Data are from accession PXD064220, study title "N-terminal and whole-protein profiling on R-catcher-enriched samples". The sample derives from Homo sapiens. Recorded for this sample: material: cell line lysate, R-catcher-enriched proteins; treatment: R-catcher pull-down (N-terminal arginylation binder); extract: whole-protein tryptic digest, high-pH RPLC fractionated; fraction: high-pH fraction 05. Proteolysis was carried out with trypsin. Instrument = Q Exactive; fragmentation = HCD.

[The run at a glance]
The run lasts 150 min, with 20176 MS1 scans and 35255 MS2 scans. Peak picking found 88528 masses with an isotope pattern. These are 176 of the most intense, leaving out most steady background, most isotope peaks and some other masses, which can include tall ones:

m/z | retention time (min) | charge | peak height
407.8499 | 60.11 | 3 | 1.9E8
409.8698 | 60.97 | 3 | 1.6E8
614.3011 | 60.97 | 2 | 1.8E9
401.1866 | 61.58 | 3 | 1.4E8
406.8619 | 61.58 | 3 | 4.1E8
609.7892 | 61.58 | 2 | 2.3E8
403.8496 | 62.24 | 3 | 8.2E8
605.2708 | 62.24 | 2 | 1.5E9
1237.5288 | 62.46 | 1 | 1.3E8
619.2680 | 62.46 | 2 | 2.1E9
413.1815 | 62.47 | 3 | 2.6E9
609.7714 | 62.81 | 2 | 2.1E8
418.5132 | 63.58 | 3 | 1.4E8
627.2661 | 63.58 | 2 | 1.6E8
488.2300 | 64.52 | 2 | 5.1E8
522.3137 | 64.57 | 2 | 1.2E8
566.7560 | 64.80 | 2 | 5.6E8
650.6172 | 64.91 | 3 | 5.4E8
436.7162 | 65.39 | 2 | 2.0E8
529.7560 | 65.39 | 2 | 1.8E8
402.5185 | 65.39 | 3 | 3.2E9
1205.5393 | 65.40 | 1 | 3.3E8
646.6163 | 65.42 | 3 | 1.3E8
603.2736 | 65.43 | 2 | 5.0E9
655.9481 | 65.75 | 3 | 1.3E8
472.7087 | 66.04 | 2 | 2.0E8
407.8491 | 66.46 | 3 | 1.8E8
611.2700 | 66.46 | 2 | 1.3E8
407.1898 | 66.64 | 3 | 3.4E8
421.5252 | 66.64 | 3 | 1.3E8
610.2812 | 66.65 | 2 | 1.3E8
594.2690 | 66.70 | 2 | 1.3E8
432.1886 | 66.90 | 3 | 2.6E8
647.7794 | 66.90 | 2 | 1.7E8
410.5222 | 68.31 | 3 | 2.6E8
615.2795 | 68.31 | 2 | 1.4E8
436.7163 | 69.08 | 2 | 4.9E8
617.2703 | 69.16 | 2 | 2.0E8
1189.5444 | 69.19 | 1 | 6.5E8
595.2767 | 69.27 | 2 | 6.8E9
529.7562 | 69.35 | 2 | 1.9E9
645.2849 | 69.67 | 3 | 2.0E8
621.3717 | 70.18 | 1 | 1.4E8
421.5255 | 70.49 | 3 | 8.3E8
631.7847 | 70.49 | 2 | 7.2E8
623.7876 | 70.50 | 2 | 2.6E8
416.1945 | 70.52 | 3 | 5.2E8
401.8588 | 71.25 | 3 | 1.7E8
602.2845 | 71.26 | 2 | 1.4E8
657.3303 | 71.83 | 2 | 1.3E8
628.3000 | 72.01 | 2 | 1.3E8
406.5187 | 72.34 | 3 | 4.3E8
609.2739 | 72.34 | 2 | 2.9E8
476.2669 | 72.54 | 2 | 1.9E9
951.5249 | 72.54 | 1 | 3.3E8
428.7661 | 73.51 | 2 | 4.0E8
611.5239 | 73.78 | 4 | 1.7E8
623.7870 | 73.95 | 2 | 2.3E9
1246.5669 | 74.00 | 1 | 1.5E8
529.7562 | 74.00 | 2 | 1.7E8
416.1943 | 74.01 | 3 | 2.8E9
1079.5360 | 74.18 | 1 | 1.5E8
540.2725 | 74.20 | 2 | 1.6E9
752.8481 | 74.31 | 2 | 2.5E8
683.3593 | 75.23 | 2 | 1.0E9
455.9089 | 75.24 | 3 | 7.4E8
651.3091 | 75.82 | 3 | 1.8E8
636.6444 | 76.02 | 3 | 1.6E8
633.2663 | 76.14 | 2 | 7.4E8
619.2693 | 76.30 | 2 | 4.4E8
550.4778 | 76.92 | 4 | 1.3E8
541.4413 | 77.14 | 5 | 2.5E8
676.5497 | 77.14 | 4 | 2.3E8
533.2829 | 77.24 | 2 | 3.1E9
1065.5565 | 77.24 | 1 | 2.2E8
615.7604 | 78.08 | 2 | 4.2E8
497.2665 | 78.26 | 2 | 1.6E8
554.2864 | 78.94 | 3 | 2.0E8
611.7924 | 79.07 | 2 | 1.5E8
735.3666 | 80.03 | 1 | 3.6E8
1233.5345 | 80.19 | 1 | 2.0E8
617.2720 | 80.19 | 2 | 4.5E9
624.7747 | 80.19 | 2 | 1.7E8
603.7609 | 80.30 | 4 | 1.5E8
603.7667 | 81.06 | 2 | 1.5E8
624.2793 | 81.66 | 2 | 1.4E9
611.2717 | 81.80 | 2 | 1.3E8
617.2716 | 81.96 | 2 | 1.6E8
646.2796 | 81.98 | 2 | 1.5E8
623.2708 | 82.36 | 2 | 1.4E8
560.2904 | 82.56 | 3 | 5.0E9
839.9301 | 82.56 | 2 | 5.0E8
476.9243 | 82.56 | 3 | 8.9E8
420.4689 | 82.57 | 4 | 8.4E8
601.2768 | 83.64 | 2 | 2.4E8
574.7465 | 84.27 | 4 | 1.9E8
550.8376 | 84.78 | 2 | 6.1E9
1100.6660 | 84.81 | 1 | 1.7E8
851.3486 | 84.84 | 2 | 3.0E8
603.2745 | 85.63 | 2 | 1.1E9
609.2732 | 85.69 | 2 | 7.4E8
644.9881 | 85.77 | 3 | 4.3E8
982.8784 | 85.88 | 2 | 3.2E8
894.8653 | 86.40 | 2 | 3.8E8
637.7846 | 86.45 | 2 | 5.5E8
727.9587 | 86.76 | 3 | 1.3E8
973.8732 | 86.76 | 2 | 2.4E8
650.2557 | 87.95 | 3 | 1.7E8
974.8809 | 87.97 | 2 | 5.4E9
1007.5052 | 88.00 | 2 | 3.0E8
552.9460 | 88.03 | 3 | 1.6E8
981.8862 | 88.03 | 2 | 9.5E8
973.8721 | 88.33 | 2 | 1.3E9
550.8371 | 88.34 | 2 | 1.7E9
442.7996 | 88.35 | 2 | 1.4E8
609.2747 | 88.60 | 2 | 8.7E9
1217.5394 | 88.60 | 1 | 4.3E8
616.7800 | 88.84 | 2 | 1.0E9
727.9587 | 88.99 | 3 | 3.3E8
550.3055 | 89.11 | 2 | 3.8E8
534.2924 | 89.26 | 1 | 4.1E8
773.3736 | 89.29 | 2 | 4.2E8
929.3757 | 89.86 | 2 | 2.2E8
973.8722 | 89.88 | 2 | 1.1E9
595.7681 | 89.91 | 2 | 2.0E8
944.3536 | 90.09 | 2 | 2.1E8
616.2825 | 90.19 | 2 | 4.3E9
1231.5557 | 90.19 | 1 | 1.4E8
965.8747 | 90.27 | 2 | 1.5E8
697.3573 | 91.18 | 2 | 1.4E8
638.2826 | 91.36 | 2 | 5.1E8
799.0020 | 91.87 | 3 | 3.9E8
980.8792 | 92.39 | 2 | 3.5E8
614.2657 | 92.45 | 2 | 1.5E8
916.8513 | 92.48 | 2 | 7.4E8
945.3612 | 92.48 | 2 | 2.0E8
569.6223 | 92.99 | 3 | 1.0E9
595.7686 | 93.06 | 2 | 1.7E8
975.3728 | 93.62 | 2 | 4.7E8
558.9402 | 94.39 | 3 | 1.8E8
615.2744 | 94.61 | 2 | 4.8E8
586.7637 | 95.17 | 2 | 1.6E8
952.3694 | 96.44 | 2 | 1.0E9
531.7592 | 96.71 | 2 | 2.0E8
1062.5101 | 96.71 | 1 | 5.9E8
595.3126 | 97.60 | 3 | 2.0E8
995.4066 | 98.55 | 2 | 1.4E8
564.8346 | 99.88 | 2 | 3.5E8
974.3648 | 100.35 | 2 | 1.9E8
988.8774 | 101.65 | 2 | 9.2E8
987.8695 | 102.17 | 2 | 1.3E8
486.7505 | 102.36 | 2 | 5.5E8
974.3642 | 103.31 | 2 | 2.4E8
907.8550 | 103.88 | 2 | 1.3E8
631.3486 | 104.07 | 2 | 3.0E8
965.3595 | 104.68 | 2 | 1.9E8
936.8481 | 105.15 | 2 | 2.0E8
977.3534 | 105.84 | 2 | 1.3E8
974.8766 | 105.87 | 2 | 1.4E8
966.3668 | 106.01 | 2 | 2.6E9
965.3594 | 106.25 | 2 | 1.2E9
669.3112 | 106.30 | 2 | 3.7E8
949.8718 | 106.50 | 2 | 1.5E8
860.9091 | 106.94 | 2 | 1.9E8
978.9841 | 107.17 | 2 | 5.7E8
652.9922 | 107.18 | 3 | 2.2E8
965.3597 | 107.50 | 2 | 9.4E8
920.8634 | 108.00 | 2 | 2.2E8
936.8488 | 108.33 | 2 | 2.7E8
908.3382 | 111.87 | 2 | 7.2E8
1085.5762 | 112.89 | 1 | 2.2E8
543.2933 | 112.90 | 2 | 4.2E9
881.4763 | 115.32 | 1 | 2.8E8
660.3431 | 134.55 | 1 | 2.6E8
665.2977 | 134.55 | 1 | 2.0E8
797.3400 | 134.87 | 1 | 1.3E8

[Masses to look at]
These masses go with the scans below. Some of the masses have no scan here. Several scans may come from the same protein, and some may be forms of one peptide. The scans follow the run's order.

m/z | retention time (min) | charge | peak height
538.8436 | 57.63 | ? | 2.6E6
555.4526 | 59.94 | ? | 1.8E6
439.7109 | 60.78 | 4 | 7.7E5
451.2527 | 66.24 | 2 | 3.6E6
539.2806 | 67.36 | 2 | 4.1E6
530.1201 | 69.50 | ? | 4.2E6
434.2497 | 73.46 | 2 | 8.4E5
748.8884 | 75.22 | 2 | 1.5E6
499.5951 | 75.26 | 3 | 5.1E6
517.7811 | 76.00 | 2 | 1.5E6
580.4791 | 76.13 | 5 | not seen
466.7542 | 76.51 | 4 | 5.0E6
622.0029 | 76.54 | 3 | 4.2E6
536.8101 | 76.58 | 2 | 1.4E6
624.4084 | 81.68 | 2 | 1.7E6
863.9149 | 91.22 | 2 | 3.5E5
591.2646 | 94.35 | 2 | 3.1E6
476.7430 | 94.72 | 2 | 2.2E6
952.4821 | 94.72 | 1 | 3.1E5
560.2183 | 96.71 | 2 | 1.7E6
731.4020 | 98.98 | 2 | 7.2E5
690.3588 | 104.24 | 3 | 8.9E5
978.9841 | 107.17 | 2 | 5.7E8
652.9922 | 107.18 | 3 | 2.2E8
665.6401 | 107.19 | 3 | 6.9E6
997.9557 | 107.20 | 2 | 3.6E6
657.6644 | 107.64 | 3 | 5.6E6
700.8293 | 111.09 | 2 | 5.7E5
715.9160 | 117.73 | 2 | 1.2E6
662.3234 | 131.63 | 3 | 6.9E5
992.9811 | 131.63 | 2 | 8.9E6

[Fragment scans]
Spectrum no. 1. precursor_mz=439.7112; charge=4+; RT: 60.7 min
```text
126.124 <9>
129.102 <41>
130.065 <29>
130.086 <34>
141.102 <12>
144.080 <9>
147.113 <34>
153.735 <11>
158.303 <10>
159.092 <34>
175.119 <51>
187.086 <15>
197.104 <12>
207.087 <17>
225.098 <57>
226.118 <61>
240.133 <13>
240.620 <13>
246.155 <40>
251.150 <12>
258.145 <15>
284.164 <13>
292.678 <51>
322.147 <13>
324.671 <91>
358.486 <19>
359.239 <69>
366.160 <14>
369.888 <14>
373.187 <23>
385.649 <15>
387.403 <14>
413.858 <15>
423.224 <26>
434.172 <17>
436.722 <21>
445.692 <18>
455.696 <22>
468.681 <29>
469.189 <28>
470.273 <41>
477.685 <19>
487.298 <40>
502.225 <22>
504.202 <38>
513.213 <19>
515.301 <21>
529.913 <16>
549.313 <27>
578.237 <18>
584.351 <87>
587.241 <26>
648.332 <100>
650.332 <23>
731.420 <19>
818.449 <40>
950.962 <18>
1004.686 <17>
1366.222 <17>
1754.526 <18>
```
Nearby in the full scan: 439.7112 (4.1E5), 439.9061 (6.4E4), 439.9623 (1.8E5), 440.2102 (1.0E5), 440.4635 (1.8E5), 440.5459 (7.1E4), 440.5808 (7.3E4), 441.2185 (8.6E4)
Labelled peaks: 175.119 is y1; 246.155 is y2; 359.239 is y3; 487.298 is y4; 584.351 is y5; 292.678 is y5++; 731.420 is y6; 818.449 is y7; 529.913 is y14+++; 513.213 is b10++; 470.273 is y4-NH3; 284.164 is y5-NH3++; 504.202 is b10-H2O++; 141.102 is a2; 373.187 is int FPQ
Peptide call: APSHM[Oxidation]SSSHSFPQLAR
Est. probability: 98%

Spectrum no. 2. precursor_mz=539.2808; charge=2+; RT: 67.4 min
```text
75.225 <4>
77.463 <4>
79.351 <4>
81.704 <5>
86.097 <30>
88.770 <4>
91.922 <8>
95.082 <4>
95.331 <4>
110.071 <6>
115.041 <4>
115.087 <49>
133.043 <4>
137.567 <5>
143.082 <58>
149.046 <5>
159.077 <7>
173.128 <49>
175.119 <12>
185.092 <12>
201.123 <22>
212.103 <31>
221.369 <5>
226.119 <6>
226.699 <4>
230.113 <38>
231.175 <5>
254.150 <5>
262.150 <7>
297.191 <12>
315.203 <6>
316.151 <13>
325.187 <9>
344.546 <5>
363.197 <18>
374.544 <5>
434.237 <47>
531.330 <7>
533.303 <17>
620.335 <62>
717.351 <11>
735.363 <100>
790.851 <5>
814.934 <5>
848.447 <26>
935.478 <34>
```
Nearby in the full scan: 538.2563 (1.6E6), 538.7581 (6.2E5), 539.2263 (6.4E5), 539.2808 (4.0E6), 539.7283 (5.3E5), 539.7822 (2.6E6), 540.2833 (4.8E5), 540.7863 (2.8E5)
Labelled peaks: 175.119 is y1; 262.150 is y2; 363.197 is y3; 434.237 is y4; 533.303 is y5; 620.335 is y6; 735.363 is y7; 848.447 is y8; 935.478 is y9; 143.082 is b2; 230.113 is b3; 717.351 is y7-H2O; 212.103 is b3-H2O; 325.187 is b4-H2O; 115.087 is a2; 159.077 is int AS; 173.128 is int SL-CO; 201.123 is int SL; 316.151 is int SLD; 86.097 is L/I immonium
Peptide call: AASLDSVATSR
Est. probability: 99%

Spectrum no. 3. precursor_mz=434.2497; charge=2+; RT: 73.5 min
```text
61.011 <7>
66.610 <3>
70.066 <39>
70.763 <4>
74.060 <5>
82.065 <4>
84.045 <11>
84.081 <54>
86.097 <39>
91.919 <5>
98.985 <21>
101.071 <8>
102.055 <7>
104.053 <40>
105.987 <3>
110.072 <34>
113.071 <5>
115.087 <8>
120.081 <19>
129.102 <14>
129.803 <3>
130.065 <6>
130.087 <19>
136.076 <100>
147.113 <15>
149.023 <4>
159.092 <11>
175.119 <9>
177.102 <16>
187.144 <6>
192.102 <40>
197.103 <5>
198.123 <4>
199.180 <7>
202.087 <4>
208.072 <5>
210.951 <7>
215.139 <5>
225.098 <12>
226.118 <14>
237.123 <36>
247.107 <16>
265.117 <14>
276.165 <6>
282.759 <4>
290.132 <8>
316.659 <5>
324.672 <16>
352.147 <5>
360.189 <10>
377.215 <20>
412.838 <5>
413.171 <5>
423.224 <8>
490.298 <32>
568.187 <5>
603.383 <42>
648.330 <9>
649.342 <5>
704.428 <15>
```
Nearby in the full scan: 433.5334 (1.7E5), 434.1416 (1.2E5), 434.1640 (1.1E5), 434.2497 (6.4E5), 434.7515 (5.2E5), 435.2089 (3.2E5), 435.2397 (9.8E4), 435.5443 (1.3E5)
Labelled peaks: 175.119 is y1; 276.165 is y2; 377.215 is y3; 490.298 is y4; 603.383 is y5; 704.428 is y6; 265.117 is b2; 247.107 is b2-H2O; 360.189 is b3-H2O; 237.123 is a2; 74.060 is T immonium; 86.097 is L/I immonium; 136.076 is Y immonium
Peptide call: YTLITTR
Est. probability: 99%

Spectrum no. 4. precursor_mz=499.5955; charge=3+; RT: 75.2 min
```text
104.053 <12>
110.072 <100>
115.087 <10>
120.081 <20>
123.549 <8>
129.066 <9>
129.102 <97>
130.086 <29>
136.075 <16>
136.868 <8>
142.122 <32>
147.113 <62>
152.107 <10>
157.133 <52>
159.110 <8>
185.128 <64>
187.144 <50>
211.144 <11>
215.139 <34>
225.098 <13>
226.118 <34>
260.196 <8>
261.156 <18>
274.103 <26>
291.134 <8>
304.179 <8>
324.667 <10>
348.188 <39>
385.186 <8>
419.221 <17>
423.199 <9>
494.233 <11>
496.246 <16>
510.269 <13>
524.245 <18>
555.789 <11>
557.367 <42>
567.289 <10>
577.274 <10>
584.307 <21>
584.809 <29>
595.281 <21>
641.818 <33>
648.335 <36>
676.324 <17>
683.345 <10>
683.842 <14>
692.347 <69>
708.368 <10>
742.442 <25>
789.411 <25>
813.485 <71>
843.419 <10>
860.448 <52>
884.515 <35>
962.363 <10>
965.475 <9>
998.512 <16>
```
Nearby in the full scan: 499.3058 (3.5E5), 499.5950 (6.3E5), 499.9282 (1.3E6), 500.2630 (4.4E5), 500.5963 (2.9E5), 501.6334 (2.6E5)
Labelled peaks: 147.113 is y1; 261.156 is y2; 348.188 is y3; 419.221 is y4; 676.324 is y6; 789.411 is y7; 860.448 is y8; 555.789 is y10++; 584.307 is y11++; 641.818 is y12++; 692.347 is y13++; 215.139 is b2; 708.368 is b7; 129.102 is y1-H2O; 130.086 is y1-NH3; 843.419 is y8-NH3; 683.345 is y13-H2O++; 683.842 is y13-NH3++; 187.144 is a2; 157.133 is int AL-CO; 185.128 is int AL; 274.103 is int TDG; 423.199 is int DGLH; 110.072 is H immonium; 584.809 is y11++ M+1
Peptide call: ITDGLHALQEASNK
Est. probability: 99%

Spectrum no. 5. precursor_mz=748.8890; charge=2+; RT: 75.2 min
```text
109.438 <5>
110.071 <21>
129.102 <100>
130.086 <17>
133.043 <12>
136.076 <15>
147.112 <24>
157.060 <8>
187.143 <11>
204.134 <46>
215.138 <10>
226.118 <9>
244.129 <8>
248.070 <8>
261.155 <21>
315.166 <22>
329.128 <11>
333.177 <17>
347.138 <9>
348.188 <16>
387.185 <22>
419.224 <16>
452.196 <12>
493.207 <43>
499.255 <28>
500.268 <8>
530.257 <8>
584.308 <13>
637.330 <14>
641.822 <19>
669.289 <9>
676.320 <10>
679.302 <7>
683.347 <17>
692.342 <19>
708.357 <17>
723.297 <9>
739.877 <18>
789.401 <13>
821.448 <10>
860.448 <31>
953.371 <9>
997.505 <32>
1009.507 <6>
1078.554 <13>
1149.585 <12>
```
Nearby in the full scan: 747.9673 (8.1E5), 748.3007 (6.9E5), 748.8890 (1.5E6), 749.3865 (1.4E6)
The same neutral mass as scan 4, at another charge and at about the same time. The peaks in common include scan 4's y3, y4, y6, y7, y8, y11++, y12++ and y13++.
Labelled peaks: 147.112 is y1; 261.155 is y2; 348.188 is y3; 419.224 is y4; 676.320 is y6; 789.401 is y7; 860.448 is y8; 997.505 is y9; 499.255 is y9++; 584.308 is y11++; 641.822 is y12++; 692.342 is y13++; 215.138 is b2; 387.185 is b4; 500.268 is b5; 637.330 is b6; 708.357 is b7; 821.448 is b8; 1078.554 is b10; 1149.585 is b11; 129.102 is y1-H2O; 130.086 is y1-NH3; 244.129 is y2-NH3; 530.257 is y5-H2O; 683.347 is y13-H2O++; 187.143 is a2; 739.877 is parent-H2O++; 110.071 is H immonium
Peptide call: ITDGLHALQEASNK
Est. probability: 99%

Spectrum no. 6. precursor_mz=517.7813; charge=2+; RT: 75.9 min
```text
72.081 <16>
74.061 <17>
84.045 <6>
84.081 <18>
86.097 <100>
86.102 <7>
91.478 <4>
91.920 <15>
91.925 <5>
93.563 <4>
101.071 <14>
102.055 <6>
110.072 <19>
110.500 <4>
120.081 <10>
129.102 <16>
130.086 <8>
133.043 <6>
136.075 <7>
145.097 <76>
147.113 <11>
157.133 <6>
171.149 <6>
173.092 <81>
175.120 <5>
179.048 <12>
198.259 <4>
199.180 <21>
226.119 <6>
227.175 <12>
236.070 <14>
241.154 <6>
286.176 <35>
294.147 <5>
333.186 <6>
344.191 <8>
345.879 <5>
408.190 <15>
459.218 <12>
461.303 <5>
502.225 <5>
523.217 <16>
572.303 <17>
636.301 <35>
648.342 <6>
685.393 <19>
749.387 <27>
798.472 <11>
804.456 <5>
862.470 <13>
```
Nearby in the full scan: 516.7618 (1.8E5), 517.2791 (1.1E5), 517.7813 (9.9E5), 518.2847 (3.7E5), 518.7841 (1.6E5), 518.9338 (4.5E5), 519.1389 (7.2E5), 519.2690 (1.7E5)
Labelled peaks: 147.113 is y1; 294.147 is y2; 408.190 is y3; 523.217 is y4; 636.301 is y5; 749.387 is y6; 862.470 is y7; 173.092 is b2; 286.176 is b3; 129.102 is y1-H2O; 130.086 is y1-NH3; 344.191 is y3-CH4SO; 459.218 is y4-CH4SO; 572.303 is y5-CH4SO; 798.472 is y7-CH4SO; 74.061 is a1; 145.097 is a2; 199.180 is int LL-CO; 227.175 is int LL; 84.081 is K-NH3 immonium; 86.097 is L/I immonium
Peptide call: TALLLDNM[Oxidation]K
Est. probability: 99%

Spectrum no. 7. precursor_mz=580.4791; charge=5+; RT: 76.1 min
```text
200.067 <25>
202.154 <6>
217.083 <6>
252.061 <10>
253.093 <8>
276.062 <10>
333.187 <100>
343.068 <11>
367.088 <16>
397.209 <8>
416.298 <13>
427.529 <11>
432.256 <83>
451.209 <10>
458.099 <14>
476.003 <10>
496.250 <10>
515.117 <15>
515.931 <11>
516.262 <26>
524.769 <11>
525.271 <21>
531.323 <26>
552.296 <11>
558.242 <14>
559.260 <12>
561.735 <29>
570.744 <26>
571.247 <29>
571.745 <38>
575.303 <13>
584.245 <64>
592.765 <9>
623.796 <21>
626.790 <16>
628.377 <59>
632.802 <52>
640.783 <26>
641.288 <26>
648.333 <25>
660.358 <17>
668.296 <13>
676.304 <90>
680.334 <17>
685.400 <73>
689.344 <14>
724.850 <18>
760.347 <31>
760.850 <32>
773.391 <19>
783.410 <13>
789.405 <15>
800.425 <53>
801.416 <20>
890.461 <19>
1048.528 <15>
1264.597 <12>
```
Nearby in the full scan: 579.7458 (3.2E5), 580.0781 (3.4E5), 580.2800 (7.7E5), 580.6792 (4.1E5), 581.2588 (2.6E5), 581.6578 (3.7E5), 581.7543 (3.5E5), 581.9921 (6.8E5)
Labelled peaks: 416.298 is y3; 531.323 is y4; 660.358 is y5; 789.405 is y6; 890.461 is y7; 496.250 is y8++; 1048.528 is y9; 524.769 is y9++; 1264.597 is y11; 632.802 is y11++; 689.344 is y12++; 773.391 is y14++; 515.931 is y14+++; 584.245 is b10++; 640.783 is b11++; 427.529 is b11+++; 676.304 is b12++; 451.209 is b12+++; 760.347 is b14++; 516.262 is y9-NH3++; 623.796 is y11-H2O++; 680.334 is y12-H2O++; 724.850 is parent++++; 397.209 is int DLAP; 525.271 is y9++ M+1; 641.288 is b11++ M+1; 760.850 is b14++ M+1
Peptide call: KDNGEFSHHDLAPALDTGTTEEDRLK isolated at M+2
Est. probability: 90%

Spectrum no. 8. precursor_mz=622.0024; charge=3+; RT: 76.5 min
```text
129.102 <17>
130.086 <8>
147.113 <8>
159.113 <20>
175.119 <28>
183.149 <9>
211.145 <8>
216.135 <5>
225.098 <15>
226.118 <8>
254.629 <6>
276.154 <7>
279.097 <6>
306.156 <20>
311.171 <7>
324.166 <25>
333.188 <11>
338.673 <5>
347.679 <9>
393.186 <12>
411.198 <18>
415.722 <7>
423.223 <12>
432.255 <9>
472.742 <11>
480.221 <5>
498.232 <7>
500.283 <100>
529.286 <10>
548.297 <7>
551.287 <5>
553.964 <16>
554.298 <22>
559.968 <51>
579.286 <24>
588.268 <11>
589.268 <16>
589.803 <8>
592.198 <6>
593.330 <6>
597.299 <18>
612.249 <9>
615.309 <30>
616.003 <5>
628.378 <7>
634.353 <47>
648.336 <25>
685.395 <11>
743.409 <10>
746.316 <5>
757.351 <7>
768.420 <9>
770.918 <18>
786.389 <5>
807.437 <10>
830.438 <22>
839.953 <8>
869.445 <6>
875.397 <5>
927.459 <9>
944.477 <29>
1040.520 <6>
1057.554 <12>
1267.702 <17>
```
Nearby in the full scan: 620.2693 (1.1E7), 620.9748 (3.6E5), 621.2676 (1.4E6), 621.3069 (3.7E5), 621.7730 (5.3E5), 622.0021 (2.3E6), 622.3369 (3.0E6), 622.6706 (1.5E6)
Labelled peaks: 175.119 is y1; 500.283 is y4; 615.309 is y5; 743.409 is y6; 830.438 is y7; 415.722 is y7++; 944.477 is y8; 472.742 is y8++; 1057.554 is y9; 529.286 is y9++; 1267.702 is y11; 634.353 is y11++; 770.918 is y14++; 559.968 is y15+++; 324.166 is b3; 411.198 is b4; 498.232 is b5; 597.299 is b6; 347.679 is b7++; 807.437 is b8; 927.459 is y8-NH3; 306.156 is b3-H2O; 393.186 is b4-H2O; 480.221 is b5-H2O; 579.286 is b6-H2O; 338.673 is b7-H2O++; 159.113 is a2; 616.003 is parent-H2O+++; 183.149 is int PL-CO; 211.145 is int PL; 216.135 is int SK; 225.098 is int HS
Peptide call: SVHSSVPLLNSKDPIDR
Est. probability: 99%

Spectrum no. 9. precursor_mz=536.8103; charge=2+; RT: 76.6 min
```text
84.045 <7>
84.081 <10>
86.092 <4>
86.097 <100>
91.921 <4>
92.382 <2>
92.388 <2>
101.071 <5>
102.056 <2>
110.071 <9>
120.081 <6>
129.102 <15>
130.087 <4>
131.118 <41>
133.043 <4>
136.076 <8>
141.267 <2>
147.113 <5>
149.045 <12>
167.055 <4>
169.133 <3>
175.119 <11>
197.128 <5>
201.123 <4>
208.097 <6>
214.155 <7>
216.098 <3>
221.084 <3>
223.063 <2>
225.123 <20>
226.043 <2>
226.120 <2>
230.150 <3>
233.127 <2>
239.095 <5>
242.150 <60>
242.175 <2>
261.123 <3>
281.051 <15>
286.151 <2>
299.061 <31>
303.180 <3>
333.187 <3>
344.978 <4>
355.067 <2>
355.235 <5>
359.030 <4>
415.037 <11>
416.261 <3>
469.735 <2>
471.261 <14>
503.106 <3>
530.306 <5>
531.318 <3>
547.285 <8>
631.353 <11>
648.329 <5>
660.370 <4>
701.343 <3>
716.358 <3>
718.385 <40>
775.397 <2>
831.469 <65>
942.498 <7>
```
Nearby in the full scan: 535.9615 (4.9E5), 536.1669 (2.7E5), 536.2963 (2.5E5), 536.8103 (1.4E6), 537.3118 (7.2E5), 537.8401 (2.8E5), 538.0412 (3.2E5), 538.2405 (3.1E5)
Labelled peaks: 175.119 is y1; 303.180 is y2; 416.261 is y3; 530.306 is y4; 631.353 is y5; 718.385 is y6; 831.469 is y7; 242.150 is b2; 355.235 is b3; 286.151 is y2-NH3; 942.498 is y8-NH3; 471.261 is y8-H2O++; 225.123 is b2-NH3; 214.155 is a2; 201.123 is int IS; 216.098 is int TN; 84.045 is Q-NH3 immonium; 86.097 is L/I immonium; 101.071 is Q immonium
Peptide call: LQISTNLQR
Est. probability: 99%

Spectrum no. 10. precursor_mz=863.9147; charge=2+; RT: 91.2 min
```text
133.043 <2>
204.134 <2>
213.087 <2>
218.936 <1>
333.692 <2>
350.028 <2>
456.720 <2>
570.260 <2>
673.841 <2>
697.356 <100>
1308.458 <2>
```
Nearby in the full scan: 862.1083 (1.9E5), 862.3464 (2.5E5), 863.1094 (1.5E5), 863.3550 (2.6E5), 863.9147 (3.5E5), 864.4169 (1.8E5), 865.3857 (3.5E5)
Labelled peaks: no assignments
Peptide call: no confident match

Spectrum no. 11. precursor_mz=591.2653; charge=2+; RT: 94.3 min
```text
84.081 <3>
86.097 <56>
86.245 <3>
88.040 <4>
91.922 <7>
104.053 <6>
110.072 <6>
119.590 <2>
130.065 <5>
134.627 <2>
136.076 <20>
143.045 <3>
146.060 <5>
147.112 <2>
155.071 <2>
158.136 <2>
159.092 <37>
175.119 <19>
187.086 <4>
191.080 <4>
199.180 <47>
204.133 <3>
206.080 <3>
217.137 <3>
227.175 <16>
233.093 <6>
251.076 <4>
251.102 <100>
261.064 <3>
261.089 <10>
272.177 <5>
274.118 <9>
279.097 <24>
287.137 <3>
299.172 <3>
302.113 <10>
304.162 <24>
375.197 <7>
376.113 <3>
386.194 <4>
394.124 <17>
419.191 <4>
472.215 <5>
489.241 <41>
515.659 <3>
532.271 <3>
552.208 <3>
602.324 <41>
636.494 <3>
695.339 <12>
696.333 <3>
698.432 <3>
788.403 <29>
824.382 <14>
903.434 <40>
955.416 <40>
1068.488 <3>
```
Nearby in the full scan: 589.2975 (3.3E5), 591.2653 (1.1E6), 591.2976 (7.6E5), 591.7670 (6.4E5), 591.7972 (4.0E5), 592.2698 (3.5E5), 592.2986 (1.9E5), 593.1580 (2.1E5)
Labelled peaks: 175.119 is y1; 304.162 is y2; 375.197 is y3; 489.241 is y4; 602.324 is y5; 788.403 is y6; 903.434 is y7; 279.097 is b2; 394.124 is b3; 287.137 is y2-NH3; 472.215 is y4-NH3; 386.194 is y6-NH3++; 261.089 is b2-H2O; 376.113 is b3-H2O; 88.040 is a1; 251.102 is a2; 274.118 is int DW-CO; 299.172 is int INA; 302.113 is int DW; 86.097 is L/I immonium; 136.076 is Y immonium; 159.092 is W immonium
Peptide call: DYDWINAER
Est. probability: 99%
Probably mixed in: IIMEYLDER (2+, m/z 591.30): 227.175 is b2; 419.191 is y3; 532.271 is y4; 695.339 is y5; 824.382 is y6; 955.416 is y7

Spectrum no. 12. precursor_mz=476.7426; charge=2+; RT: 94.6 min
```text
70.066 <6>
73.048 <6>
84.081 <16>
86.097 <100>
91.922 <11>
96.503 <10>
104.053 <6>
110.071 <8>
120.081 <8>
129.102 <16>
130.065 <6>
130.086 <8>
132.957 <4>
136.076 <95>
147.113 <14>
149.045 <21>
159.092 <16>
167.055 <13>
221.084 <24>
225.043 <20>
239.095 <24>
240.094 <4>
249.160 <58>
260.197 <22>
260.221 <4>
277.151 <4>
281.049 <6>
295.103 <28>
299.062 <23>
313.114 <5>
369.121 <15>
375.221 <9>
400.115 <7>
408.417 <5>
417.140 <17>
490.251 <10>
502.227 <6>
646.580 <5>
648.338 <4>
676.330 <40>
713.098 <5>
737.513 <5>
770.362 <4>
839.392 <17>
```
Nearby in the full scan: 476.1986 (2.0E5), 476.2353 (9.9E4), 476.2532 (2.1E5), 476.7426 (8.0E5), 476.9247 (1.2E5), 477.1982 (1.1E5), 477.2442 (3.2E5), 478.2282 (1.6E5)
Labelled peaks: 147.113 is y1; 260.197 is y2; 375.221 is y3; 490.251 is y4; 676.330 is y5; 839.392 is y6; 277.151 is b2; 129.102 is y1-H2O; 130.086 is y1-NH3; 249.160 is a2; 417.140 is int WDD; 84.081 is K-NH3 immonium; 86.097 is L/I immonium; 136.076 is Y immonium; 159.092 is W immonium
Peptide call: LYWDDLK
Est. probability: 99%

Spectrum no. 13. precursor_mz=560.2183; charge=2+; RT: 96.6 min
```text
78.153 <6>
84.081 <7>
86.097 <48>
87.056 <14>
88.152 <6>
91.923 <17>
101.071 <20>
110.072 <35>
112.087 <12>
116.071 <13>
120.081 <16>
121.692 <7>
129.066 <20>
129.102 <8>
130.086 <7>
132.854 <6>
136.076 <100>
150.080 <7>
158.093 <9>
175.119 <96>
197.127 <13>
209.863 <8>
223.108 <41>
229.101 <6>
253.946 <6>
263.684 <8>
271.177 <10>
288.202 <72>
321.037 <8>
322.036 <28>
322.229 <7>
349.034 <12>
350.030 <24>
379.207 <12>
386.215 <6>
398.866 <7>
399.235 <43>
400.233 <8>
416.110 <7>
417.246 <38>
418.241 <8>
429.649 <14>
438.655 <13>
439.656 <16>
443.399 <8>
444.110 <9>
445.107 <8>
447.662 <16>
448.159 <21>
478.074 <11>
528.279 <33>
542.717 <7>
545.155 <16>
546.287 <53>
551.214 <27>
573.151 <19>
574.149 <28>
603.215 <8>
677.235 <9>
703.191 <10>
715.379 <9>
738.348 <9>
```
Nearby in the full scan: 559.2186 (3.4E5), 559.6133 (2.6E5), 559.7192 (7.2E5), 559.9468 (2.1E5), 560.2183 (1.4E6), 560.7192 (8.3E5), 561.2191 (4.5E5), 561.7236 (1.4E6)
Labelled peaks: no assignments
Peptide call: no peptide assigned

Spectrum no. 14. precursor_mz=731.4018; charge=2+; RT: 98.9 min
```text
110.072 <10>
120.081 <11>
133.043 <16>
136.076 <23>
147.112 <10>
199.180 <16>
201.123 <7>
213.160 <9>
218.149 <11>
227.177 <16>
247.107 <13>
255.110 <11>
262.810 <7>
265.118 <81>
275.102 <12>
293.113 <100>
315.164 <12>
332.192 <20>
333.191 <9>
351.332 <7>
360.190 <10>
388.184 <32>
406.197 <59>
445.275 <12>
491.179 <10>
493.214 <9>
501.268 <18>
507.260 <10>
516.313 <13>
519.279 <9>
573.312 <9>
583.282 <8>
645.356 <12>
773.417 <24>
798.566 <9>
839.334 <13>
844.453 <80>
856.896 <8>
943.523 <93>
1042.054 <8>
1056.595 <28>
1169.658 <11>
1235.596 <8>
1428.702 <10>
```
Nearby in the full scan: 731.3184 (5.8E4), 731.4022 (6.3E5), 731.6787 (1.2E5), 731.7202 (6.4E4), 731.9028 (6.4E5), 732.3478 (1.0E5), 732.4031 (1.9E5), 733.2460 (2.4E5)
Labelled peaks: 147.112 is y1; 218.149 is y2; 332.192 is y3; 445.275 is y4; 516.313 is y5; 645.356 is y6; 773.417 is y7; 844.453 is y8; 943.523 is y9; 1056.595 is y10; 293.113 is b2; 406.197 is b3; 519.279 is b4; 201.123 is y2-NH3; 315.164 is y3-NH3; 275.102 is b2-H2O; 388.184 is b3-H2O; 501.268 is b4-H2O; 265.118 is a2; 199.180 is int LI-CO; 213.160 is int IV; 227.177 is int LI; 136.076 is Y immonium
Peptide call: EYLIVAQEALNAK
Est. probability: 99%

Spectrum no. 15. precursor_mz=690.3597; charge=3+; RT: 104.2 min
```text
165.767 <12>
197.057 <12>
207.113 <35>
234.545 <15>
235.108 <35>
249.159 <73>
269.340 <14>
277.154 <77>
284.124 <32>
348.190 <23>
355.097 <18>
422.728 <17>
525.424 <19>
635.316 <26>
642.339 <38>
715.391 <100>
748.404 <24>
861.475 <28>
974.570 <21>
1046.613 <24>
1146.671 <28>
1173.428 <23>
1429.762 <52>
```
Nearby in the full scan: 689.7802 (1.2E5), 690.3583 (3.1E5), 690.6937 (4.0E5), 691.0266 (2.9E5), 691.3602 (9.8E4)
Labelled peaks: 635.316 is y5; 748.404 is y6; 861.475 is y7; 974.570 is y8; 1146.671 is y10; 1429.762 is y13; 715.391 is y13++; 277.154 is b2; 348.190 is b3; 422.728 is y7-NH3++; 249.159 is a2; 207.113 is int YA-CO; 235.108 is int YA; 284.124 is int PAD
Peptide call: LYAYEPADTALLLDNMKK
Est. probability: 90%

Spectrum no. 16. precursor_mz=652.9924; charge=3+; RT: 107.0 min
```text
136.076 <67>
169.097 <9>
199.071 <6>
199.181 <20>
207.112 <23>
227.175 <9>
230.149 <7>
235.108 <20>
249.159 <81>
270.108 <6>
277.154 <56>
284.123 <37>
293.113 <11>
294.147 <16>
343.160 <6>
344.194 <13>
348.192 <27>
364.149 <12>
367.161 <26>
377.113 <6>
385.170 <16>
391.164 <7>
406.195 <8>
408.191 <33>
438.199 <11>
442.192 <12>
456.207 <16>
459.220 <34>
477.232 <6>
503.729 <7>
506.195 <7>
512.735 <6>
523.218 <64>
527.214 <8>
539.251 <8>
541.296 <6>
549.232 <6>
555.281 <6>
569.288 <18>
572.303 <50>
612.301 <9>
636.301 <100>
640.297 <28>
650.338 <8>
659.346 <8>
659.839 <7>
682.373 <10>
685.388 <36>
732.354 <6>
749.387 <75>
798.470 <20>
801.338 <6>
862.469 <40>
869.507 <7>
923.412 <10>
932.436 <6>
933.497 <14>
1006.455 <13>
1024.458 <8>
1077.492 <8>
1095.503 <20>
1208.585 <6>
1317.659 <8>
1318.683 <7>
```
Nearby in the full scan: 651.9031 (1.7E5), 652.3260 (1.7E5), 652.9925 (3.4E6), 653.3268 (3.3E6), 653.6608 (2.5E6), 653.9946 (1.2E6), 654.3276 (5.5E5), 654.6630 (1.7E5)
Compared with scan 6, this peptide measures about 922.41 Da heavier. The peaks in common include scan 6's y2, y3, y4, y5, y6 and y7. Shifted by that mass: scan 6's b2 to 1095.503 (b10 here), b3 to 1208.585 (b11 here).
Labelled peaks: 294.147 is y2; 408.191 is y3; 523.218 is y4; 636.301 is y5; 749.387 is y6; 862.469 is y7; 933.497 is y8; 1317.659 is y12; 277.154 is b2; 348.192 is b3; 640.297 is b5; 923.412 is b8; 1024.458 is b9; 1095.503 is b10; 1208.585 is b11; 230.149 is y2-CH4SO; 344.194 is y3-CH4SO; 391.164 is y3-NH3; 459.220 is y4-CH4SO; 506.195 is y4-NH3; 572.303 is y5-CH4SO; 685.388 is y6-CH4SO; 732.354 is y6-NH3; 798.470 is y7-CH4SO; 869.507 is y8-CH4SO; 650.338 is y12-H2O++; 1006.455 is b9-H2O; 1077.492 is b10-H2O; 249.159 is a2; 612.301 is a5; 169.097 is int PA; 199.181 is int LL-CO; 207.112 is int YA-CO; 227.175 is int LL; 235.108 is int YA; 284.123 is int PAD; 293.113 is int YE; 343.160 is int LDN; 364.149 is int AYE; 377.113 is int DNM[Oxidation]; 385.170 is int PADT; 456.207 is int PADTA; 527.214 is int YAYE; 569.288 is int PADTAL; 136.076 is Y immonium
Peptide call: LYAYEPADTALLLDNM[Oxidation]K
Est. probability: 99%

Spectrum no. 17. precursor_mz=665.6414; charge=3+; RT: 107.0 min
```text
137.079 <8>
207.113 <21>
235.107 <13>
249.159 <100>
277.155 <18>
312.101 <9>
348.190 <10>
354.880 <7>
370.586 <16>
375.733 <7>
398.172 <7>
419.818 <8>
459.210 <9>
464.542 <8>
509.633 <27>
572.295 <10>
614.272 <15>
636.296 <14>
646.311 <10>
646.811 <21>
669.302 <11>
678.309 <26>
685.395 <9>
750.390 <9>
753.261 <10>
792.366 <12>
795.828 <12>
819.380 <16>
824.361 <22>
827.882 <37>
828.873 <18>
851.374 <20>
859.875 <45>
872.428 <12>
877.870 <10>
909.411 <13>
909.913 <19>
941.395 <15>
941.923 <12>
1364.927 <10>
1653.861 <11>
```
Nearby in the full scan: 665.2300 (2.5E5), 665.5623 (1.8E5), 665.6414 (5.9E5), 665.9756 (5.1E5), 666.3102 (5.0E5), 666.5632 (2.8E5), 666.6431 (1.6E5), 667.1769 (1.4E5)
Labelled peaks: 636.296 is y5; 678.309 is y12++; 824.361 is y14++; 859.875 is y15++; 941.395 is y16++; 277.155 is b2; 348.190 is b3; 646.311 is y12-CH4SO++; 669.302 is y12-H2O++; 792.366 is y14-CH4SO++; 827.882 is y15-CH4SO++; 851.374 is y15-NH3++; 909.411 is y16-CH4SO++; 249.159 is a2; 909.913 is y16-CH4SO++ M+1
Peptide call: LYAYEPADTALLLDNM[Oxidation]K plus a calcium ion in place of two protons (+37.947 Da), site not determined
Est. probability: 40%
Other contenders: none of these [60%]

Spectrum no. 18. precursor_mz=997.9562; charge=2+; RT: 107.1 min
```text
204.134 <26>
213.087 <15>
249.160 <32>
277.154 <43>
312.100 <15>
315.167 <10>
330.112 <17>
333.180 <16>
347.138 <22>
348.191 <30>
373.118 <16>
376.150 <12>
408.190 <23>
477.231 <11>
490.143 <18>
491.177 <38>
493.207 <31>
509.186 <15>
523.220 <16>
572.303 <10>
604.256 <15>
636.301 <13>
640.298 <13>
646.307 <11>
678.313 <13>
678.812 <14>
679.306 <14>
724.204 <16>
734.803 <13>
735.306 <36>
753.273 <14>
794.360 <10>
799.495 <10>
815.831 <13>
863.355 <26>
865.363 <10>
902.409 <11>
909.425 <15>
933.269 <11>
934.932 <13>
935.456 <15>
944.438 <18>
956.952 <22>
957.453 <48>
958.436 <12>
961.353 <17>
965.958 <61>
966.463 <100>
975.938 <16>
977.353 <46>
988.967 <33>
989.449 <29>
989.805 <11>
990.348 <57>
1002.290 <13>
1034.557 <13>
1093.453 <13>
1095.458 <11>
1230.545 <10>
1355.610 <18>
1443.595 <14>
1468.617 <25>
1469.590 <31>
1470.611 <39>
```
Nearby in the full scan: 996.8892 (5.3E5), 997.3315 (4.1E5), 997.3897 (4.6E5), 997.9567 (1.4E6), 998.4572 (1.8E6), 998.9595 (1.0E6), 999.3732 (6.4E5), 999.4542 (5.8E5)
Labelled peaks: 408.190 is y3; 523.220 is y4; 636.301 is y5; 1034.557 is y9; 1355.610 is y12; 678.313 is y12++; 277.154 is b2; 348.191 is b3; 640.298 is b5; 961.353 is b8; 572.303 is y5-CH4SO; 249.160 is a2; 965.958 is parent-CH4SO++; 988.967 is parent-H2O++; 989.449 is parent-NH3++; 678.812 is y12++ M+1; 966.463 is parent-CH4SO++ M+1
Peptide call: LYAYEPADTALLLDNM[Oxidation]K with a calcium ion in place of two protons (+37.947 Da); the site is not settled
Est. probability: 40%
Other contenders: none of these [60%]

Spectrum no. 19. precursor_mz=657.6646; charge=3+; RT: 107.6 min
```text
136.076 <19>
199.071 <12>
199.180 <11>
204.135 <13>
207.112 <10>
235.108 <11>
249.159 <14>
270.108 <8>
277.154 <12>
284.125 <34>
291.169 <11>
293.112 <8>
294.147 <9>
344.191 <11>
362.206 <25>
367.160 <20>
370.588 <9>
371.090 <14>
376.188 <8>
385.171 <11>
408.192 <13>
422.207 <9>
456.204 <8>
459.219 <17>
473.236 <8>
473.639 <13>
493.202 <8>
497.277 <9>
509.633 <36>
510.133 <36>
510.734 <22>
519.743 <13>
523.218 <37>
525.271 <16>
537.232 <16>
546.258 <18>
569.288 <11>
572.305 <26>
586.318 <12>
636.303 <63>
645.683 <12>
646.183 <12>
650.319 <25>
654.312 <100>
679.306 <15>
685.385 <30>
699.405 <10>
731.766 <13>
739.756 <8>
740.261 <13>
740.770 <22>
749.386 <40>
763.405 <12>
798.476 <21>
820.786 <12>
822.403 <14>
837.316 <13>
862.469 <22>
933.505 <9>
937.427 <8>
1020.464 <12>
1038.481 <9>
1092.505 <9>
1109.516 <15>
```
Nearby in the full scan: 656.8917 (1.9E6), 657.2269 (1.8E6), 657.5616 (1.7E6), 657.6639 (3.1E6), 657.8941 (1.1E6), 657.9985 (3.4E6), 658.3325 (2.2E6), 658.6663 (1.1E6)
Labelled peaks: no assignments
Peptide call: none found

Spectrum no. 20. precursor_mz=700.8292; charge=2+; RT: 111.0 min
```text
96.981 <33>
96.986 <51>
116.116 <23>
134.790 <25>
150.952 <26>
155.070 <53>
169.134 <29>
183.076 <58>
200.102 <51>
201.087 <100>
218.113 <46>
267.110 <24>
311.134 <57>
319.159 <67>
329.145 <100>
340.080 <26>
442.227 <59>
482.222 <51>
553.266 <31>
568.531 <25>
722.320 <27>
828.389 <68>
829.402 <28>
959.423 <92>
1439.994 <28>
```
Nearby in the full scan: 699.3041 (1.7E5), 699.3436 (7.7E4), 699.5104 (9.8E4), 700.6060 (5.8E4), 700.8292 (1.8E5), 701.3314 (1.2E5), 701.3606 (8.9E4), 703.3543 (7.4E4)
Labelled peaks: 319.159 is y3; 482.222 is y4; 553.266 is y5; 828.389 is y7; 959.423 is y8; 201.087 is b2; 329.145 is b3; 442.227 is b4; 183.076 is b2-H2O; 311.134 is b3-H2O; 200.102 is int AQ
Peptide call: [Formyl]-TAQIMFQAYGDK
Est. probability: 85%
Other contenders: none of these [15%]

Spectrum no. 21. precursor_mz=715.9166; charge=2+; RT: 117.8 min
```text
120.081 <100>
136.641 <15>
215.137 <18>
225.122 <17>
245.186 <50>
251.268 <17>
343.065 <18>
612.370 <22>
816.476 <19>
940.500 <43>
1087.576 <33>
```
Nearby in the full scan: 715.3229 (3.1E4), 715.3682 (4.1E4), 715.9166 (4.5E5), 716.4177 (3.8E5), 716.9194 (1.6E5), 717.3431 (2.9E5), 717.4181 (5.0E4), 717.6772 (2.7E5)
Labelled peaks: 245.186 is y2; 612.370 is b5; 940.500 is b8; 1087.576 is b9; 225.122 is b2-H2O; 215.137 is a2; 120.081 is F immonium
Peptide call: EIQKLAEQFVLL
Est. probability: 90%

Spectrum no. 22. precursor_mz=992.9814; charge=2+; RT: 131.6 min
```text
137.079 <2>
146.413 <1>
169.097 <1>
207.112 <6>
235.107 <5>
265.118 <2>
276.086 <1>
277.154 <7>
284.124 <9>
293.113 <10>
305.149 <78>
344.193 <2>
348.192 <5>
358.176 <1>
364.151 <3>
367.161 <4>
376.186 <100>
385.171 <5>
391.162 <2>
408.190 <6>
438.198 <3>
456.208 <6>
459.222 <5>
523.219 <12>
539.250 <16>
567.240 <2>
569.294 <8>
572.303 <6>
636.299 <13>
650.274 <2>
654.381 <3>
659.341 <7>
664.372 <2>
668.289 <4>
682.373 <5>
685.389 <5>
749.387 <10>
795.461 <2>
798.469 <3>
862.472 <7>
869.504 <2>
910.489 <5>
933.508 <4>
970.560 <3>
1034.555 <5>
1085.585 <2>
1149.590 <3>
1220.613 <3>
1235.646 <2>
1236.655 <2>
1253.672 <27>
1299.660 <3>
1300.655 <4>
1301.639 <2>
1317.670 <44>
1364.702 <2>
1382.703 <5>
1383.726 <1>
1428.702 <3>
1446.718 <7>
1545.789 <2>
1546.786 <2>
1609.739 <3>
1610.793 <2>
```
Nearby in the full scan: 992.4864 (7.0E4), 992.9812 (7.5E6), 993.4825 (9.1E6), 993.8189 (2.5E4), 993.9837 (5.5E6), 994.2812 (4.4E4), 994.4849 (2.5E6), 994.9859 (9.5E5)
Relative to scan 16, the neutral mass is about 27.99 Da heavier. The peaks in common include scan 16's y3, y4, y5, y6, y7, y8 and y12. Moved by the same mass: scan 16's b2 to 305.149, b3 to 376.186, b5 to 668.289.
Labelled peaks: 408.190 is y3; 523.219 is y4; 636.299 is y5; 749.387 is y6; 862.472 is y7; 933.508 is y8; 1034.555 is y9; 1149.590 is y10; 1220.613 is y11; 1317.670 is y12; 659.341 is y12++; 1446.718 is y13; 305.149 is b2; 376.186 is b3; 539.250 is b4; 668.289 is b5; 344.193 is y3-CH4SO; 391.162 is y3-NH3; 459.222 is y4-CH4SO; 572.303 is y5-CH4SO; 685.389 is y6-CH4SO; 798.469 is y7-CH4SO; 869.504 is y8-CH4SO; 970.560 is y9-CH4SO; 1085.585 is y10-CH4SO; 1253.672 is y12-CH4SO; 1299.660 is y12-H2O; 1300.655 is y12-NH3; 1428.702 is y13-H2O; 1545.789 is y14-CH4SO; 358.176 is b3-H2O; 277.154 is a2; 348.192 is a3; 169.097 is int PA; 207.112 is int YA-CO; 235.107 is int YA; 265.118 is int YE-CO; 284.124 is int PAD; 293.113 is int YE; 364.151 is int AYE; 385.171 is int PADT; 456.208 is int PADTA; 569.294 is int PADTAL; 1546.786 is y14-CH4SO M+1
Peptide call: [Formyl]-LYAYEPADTALLLDNM[Oxidation]K
Est. probability: 85%
Other contenders: none of these [15%]

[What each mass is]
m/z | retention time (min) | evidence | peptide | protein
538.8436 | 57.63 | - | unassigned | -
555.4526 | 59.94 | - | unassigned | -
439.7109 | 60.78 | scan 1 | APSHM[Oxidation]SSSHSFPQLAR | AMOTL2
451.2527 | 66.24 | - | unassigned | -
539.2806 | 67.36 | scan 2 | AASLDSVATSR | AMOTL2
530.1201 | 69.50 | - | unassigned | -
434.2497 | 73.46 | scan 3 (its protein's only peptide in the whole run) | YTLITTR | OXR1 (rests on one peptide)
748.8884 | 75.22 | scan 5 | ITDGLHALQEASNK | SMC2
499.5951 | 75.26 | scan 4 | ITDGLHALQEASNK | SMC2
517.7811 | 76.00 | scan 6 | TALLLDNM[Oxidation]K | AGR2
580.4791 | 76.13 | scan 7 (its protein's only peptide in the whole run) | KDNGEFSHHDLAPALDTGTTEEDRLK isolated at M+2 | NUP107 (rests on one peptide)
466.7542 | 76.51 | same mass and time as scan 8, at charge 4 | SVHSSVPLLNSKDPIDR | ACACA
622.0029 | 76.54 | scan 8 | SVHSSVPLLNSKDPIDR | ACACA
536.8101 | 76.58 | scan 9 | LQISTNLQR | RAD50
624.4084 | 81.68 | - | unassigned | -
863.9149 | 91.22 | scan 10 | unassigned | -
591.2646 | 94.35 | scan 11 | DYDWINAER | SMC2
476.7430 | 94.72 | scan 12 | LYWDDLK | TFRC
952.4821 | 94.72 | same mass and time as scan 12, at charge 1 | LYWDDLK | TFRC
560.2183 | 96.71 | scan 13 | unassigned | -
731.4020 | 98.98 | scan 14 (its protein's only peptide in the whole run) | EYLIVAQEALNAK | WWC3 (rests on one peptide)
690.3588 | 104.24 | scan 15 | LYAYEPADTALLLDNMKK | AGR2
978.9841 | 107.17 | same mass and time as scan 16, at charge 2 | LYAYEPADTALLLDNM[Oxidation]K | AGR2
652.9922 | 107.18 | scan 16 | LYAYEPADTALLLDNM[Oxidation]K | AGR2
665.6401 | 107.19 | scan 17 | LYAYEPADTALLLDNM[Oxidation]K with a calcium ion in place of two protons (+37.947 Da) (unlocalised) (only a guess) | AGR2, if the peptide is right
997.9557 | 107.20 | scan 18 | LYAYEPADTALLLDNM[Oxidation]K with a calcium ion in place of two protons (+37.947 Da); the site is not settled (only a guess) | AGR2, if the peptide is right
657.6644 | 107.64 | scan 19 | unassigned | -
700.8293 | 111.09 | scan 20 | [Formyl]-TAQIMFQAYGDK | ACACA
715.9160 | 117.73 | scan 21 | EIQKLAEQFVLL | AGR2
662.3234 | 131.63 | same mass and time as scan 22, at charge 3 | [Formyl]-LYAYEPADTALLLDNM[Oxidation]K | AGR2
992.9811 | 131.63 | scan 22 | [Formyl]-LYAYEPADTALLLDNM[Oxidation]K | AGR2

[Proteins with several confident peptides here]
- Scans 1 and 2: 2 peptides of Angiomotin-like protein 2 (AMOTL2, Q9Y2J4). These scans cover residues 174-189 and 757-767 of its 779 residues.
- Scans 4, 5 and 11: 2 peptides of Structural maintenance of chromosomes protein 2 (SMC2, O95347). These scans cover residues 355-368 and 937-945 of its 1197 residues.
- Scans 6, 15, 16, 21 and 22: 4 peptides of Anterior gradient protein 2 homolog (AGR2, O95994). These scans cover residues 96-107 and 149-166 of its 175 residues. Scans 17 and 18 may belong here too.
- Scans 8 and 20: 2 peptides of Acetyl-CoA carboxylase 1 (ACACA, Q13085). These scans cover residues 1553-1564 and 1905-1921 of its 2346 residues.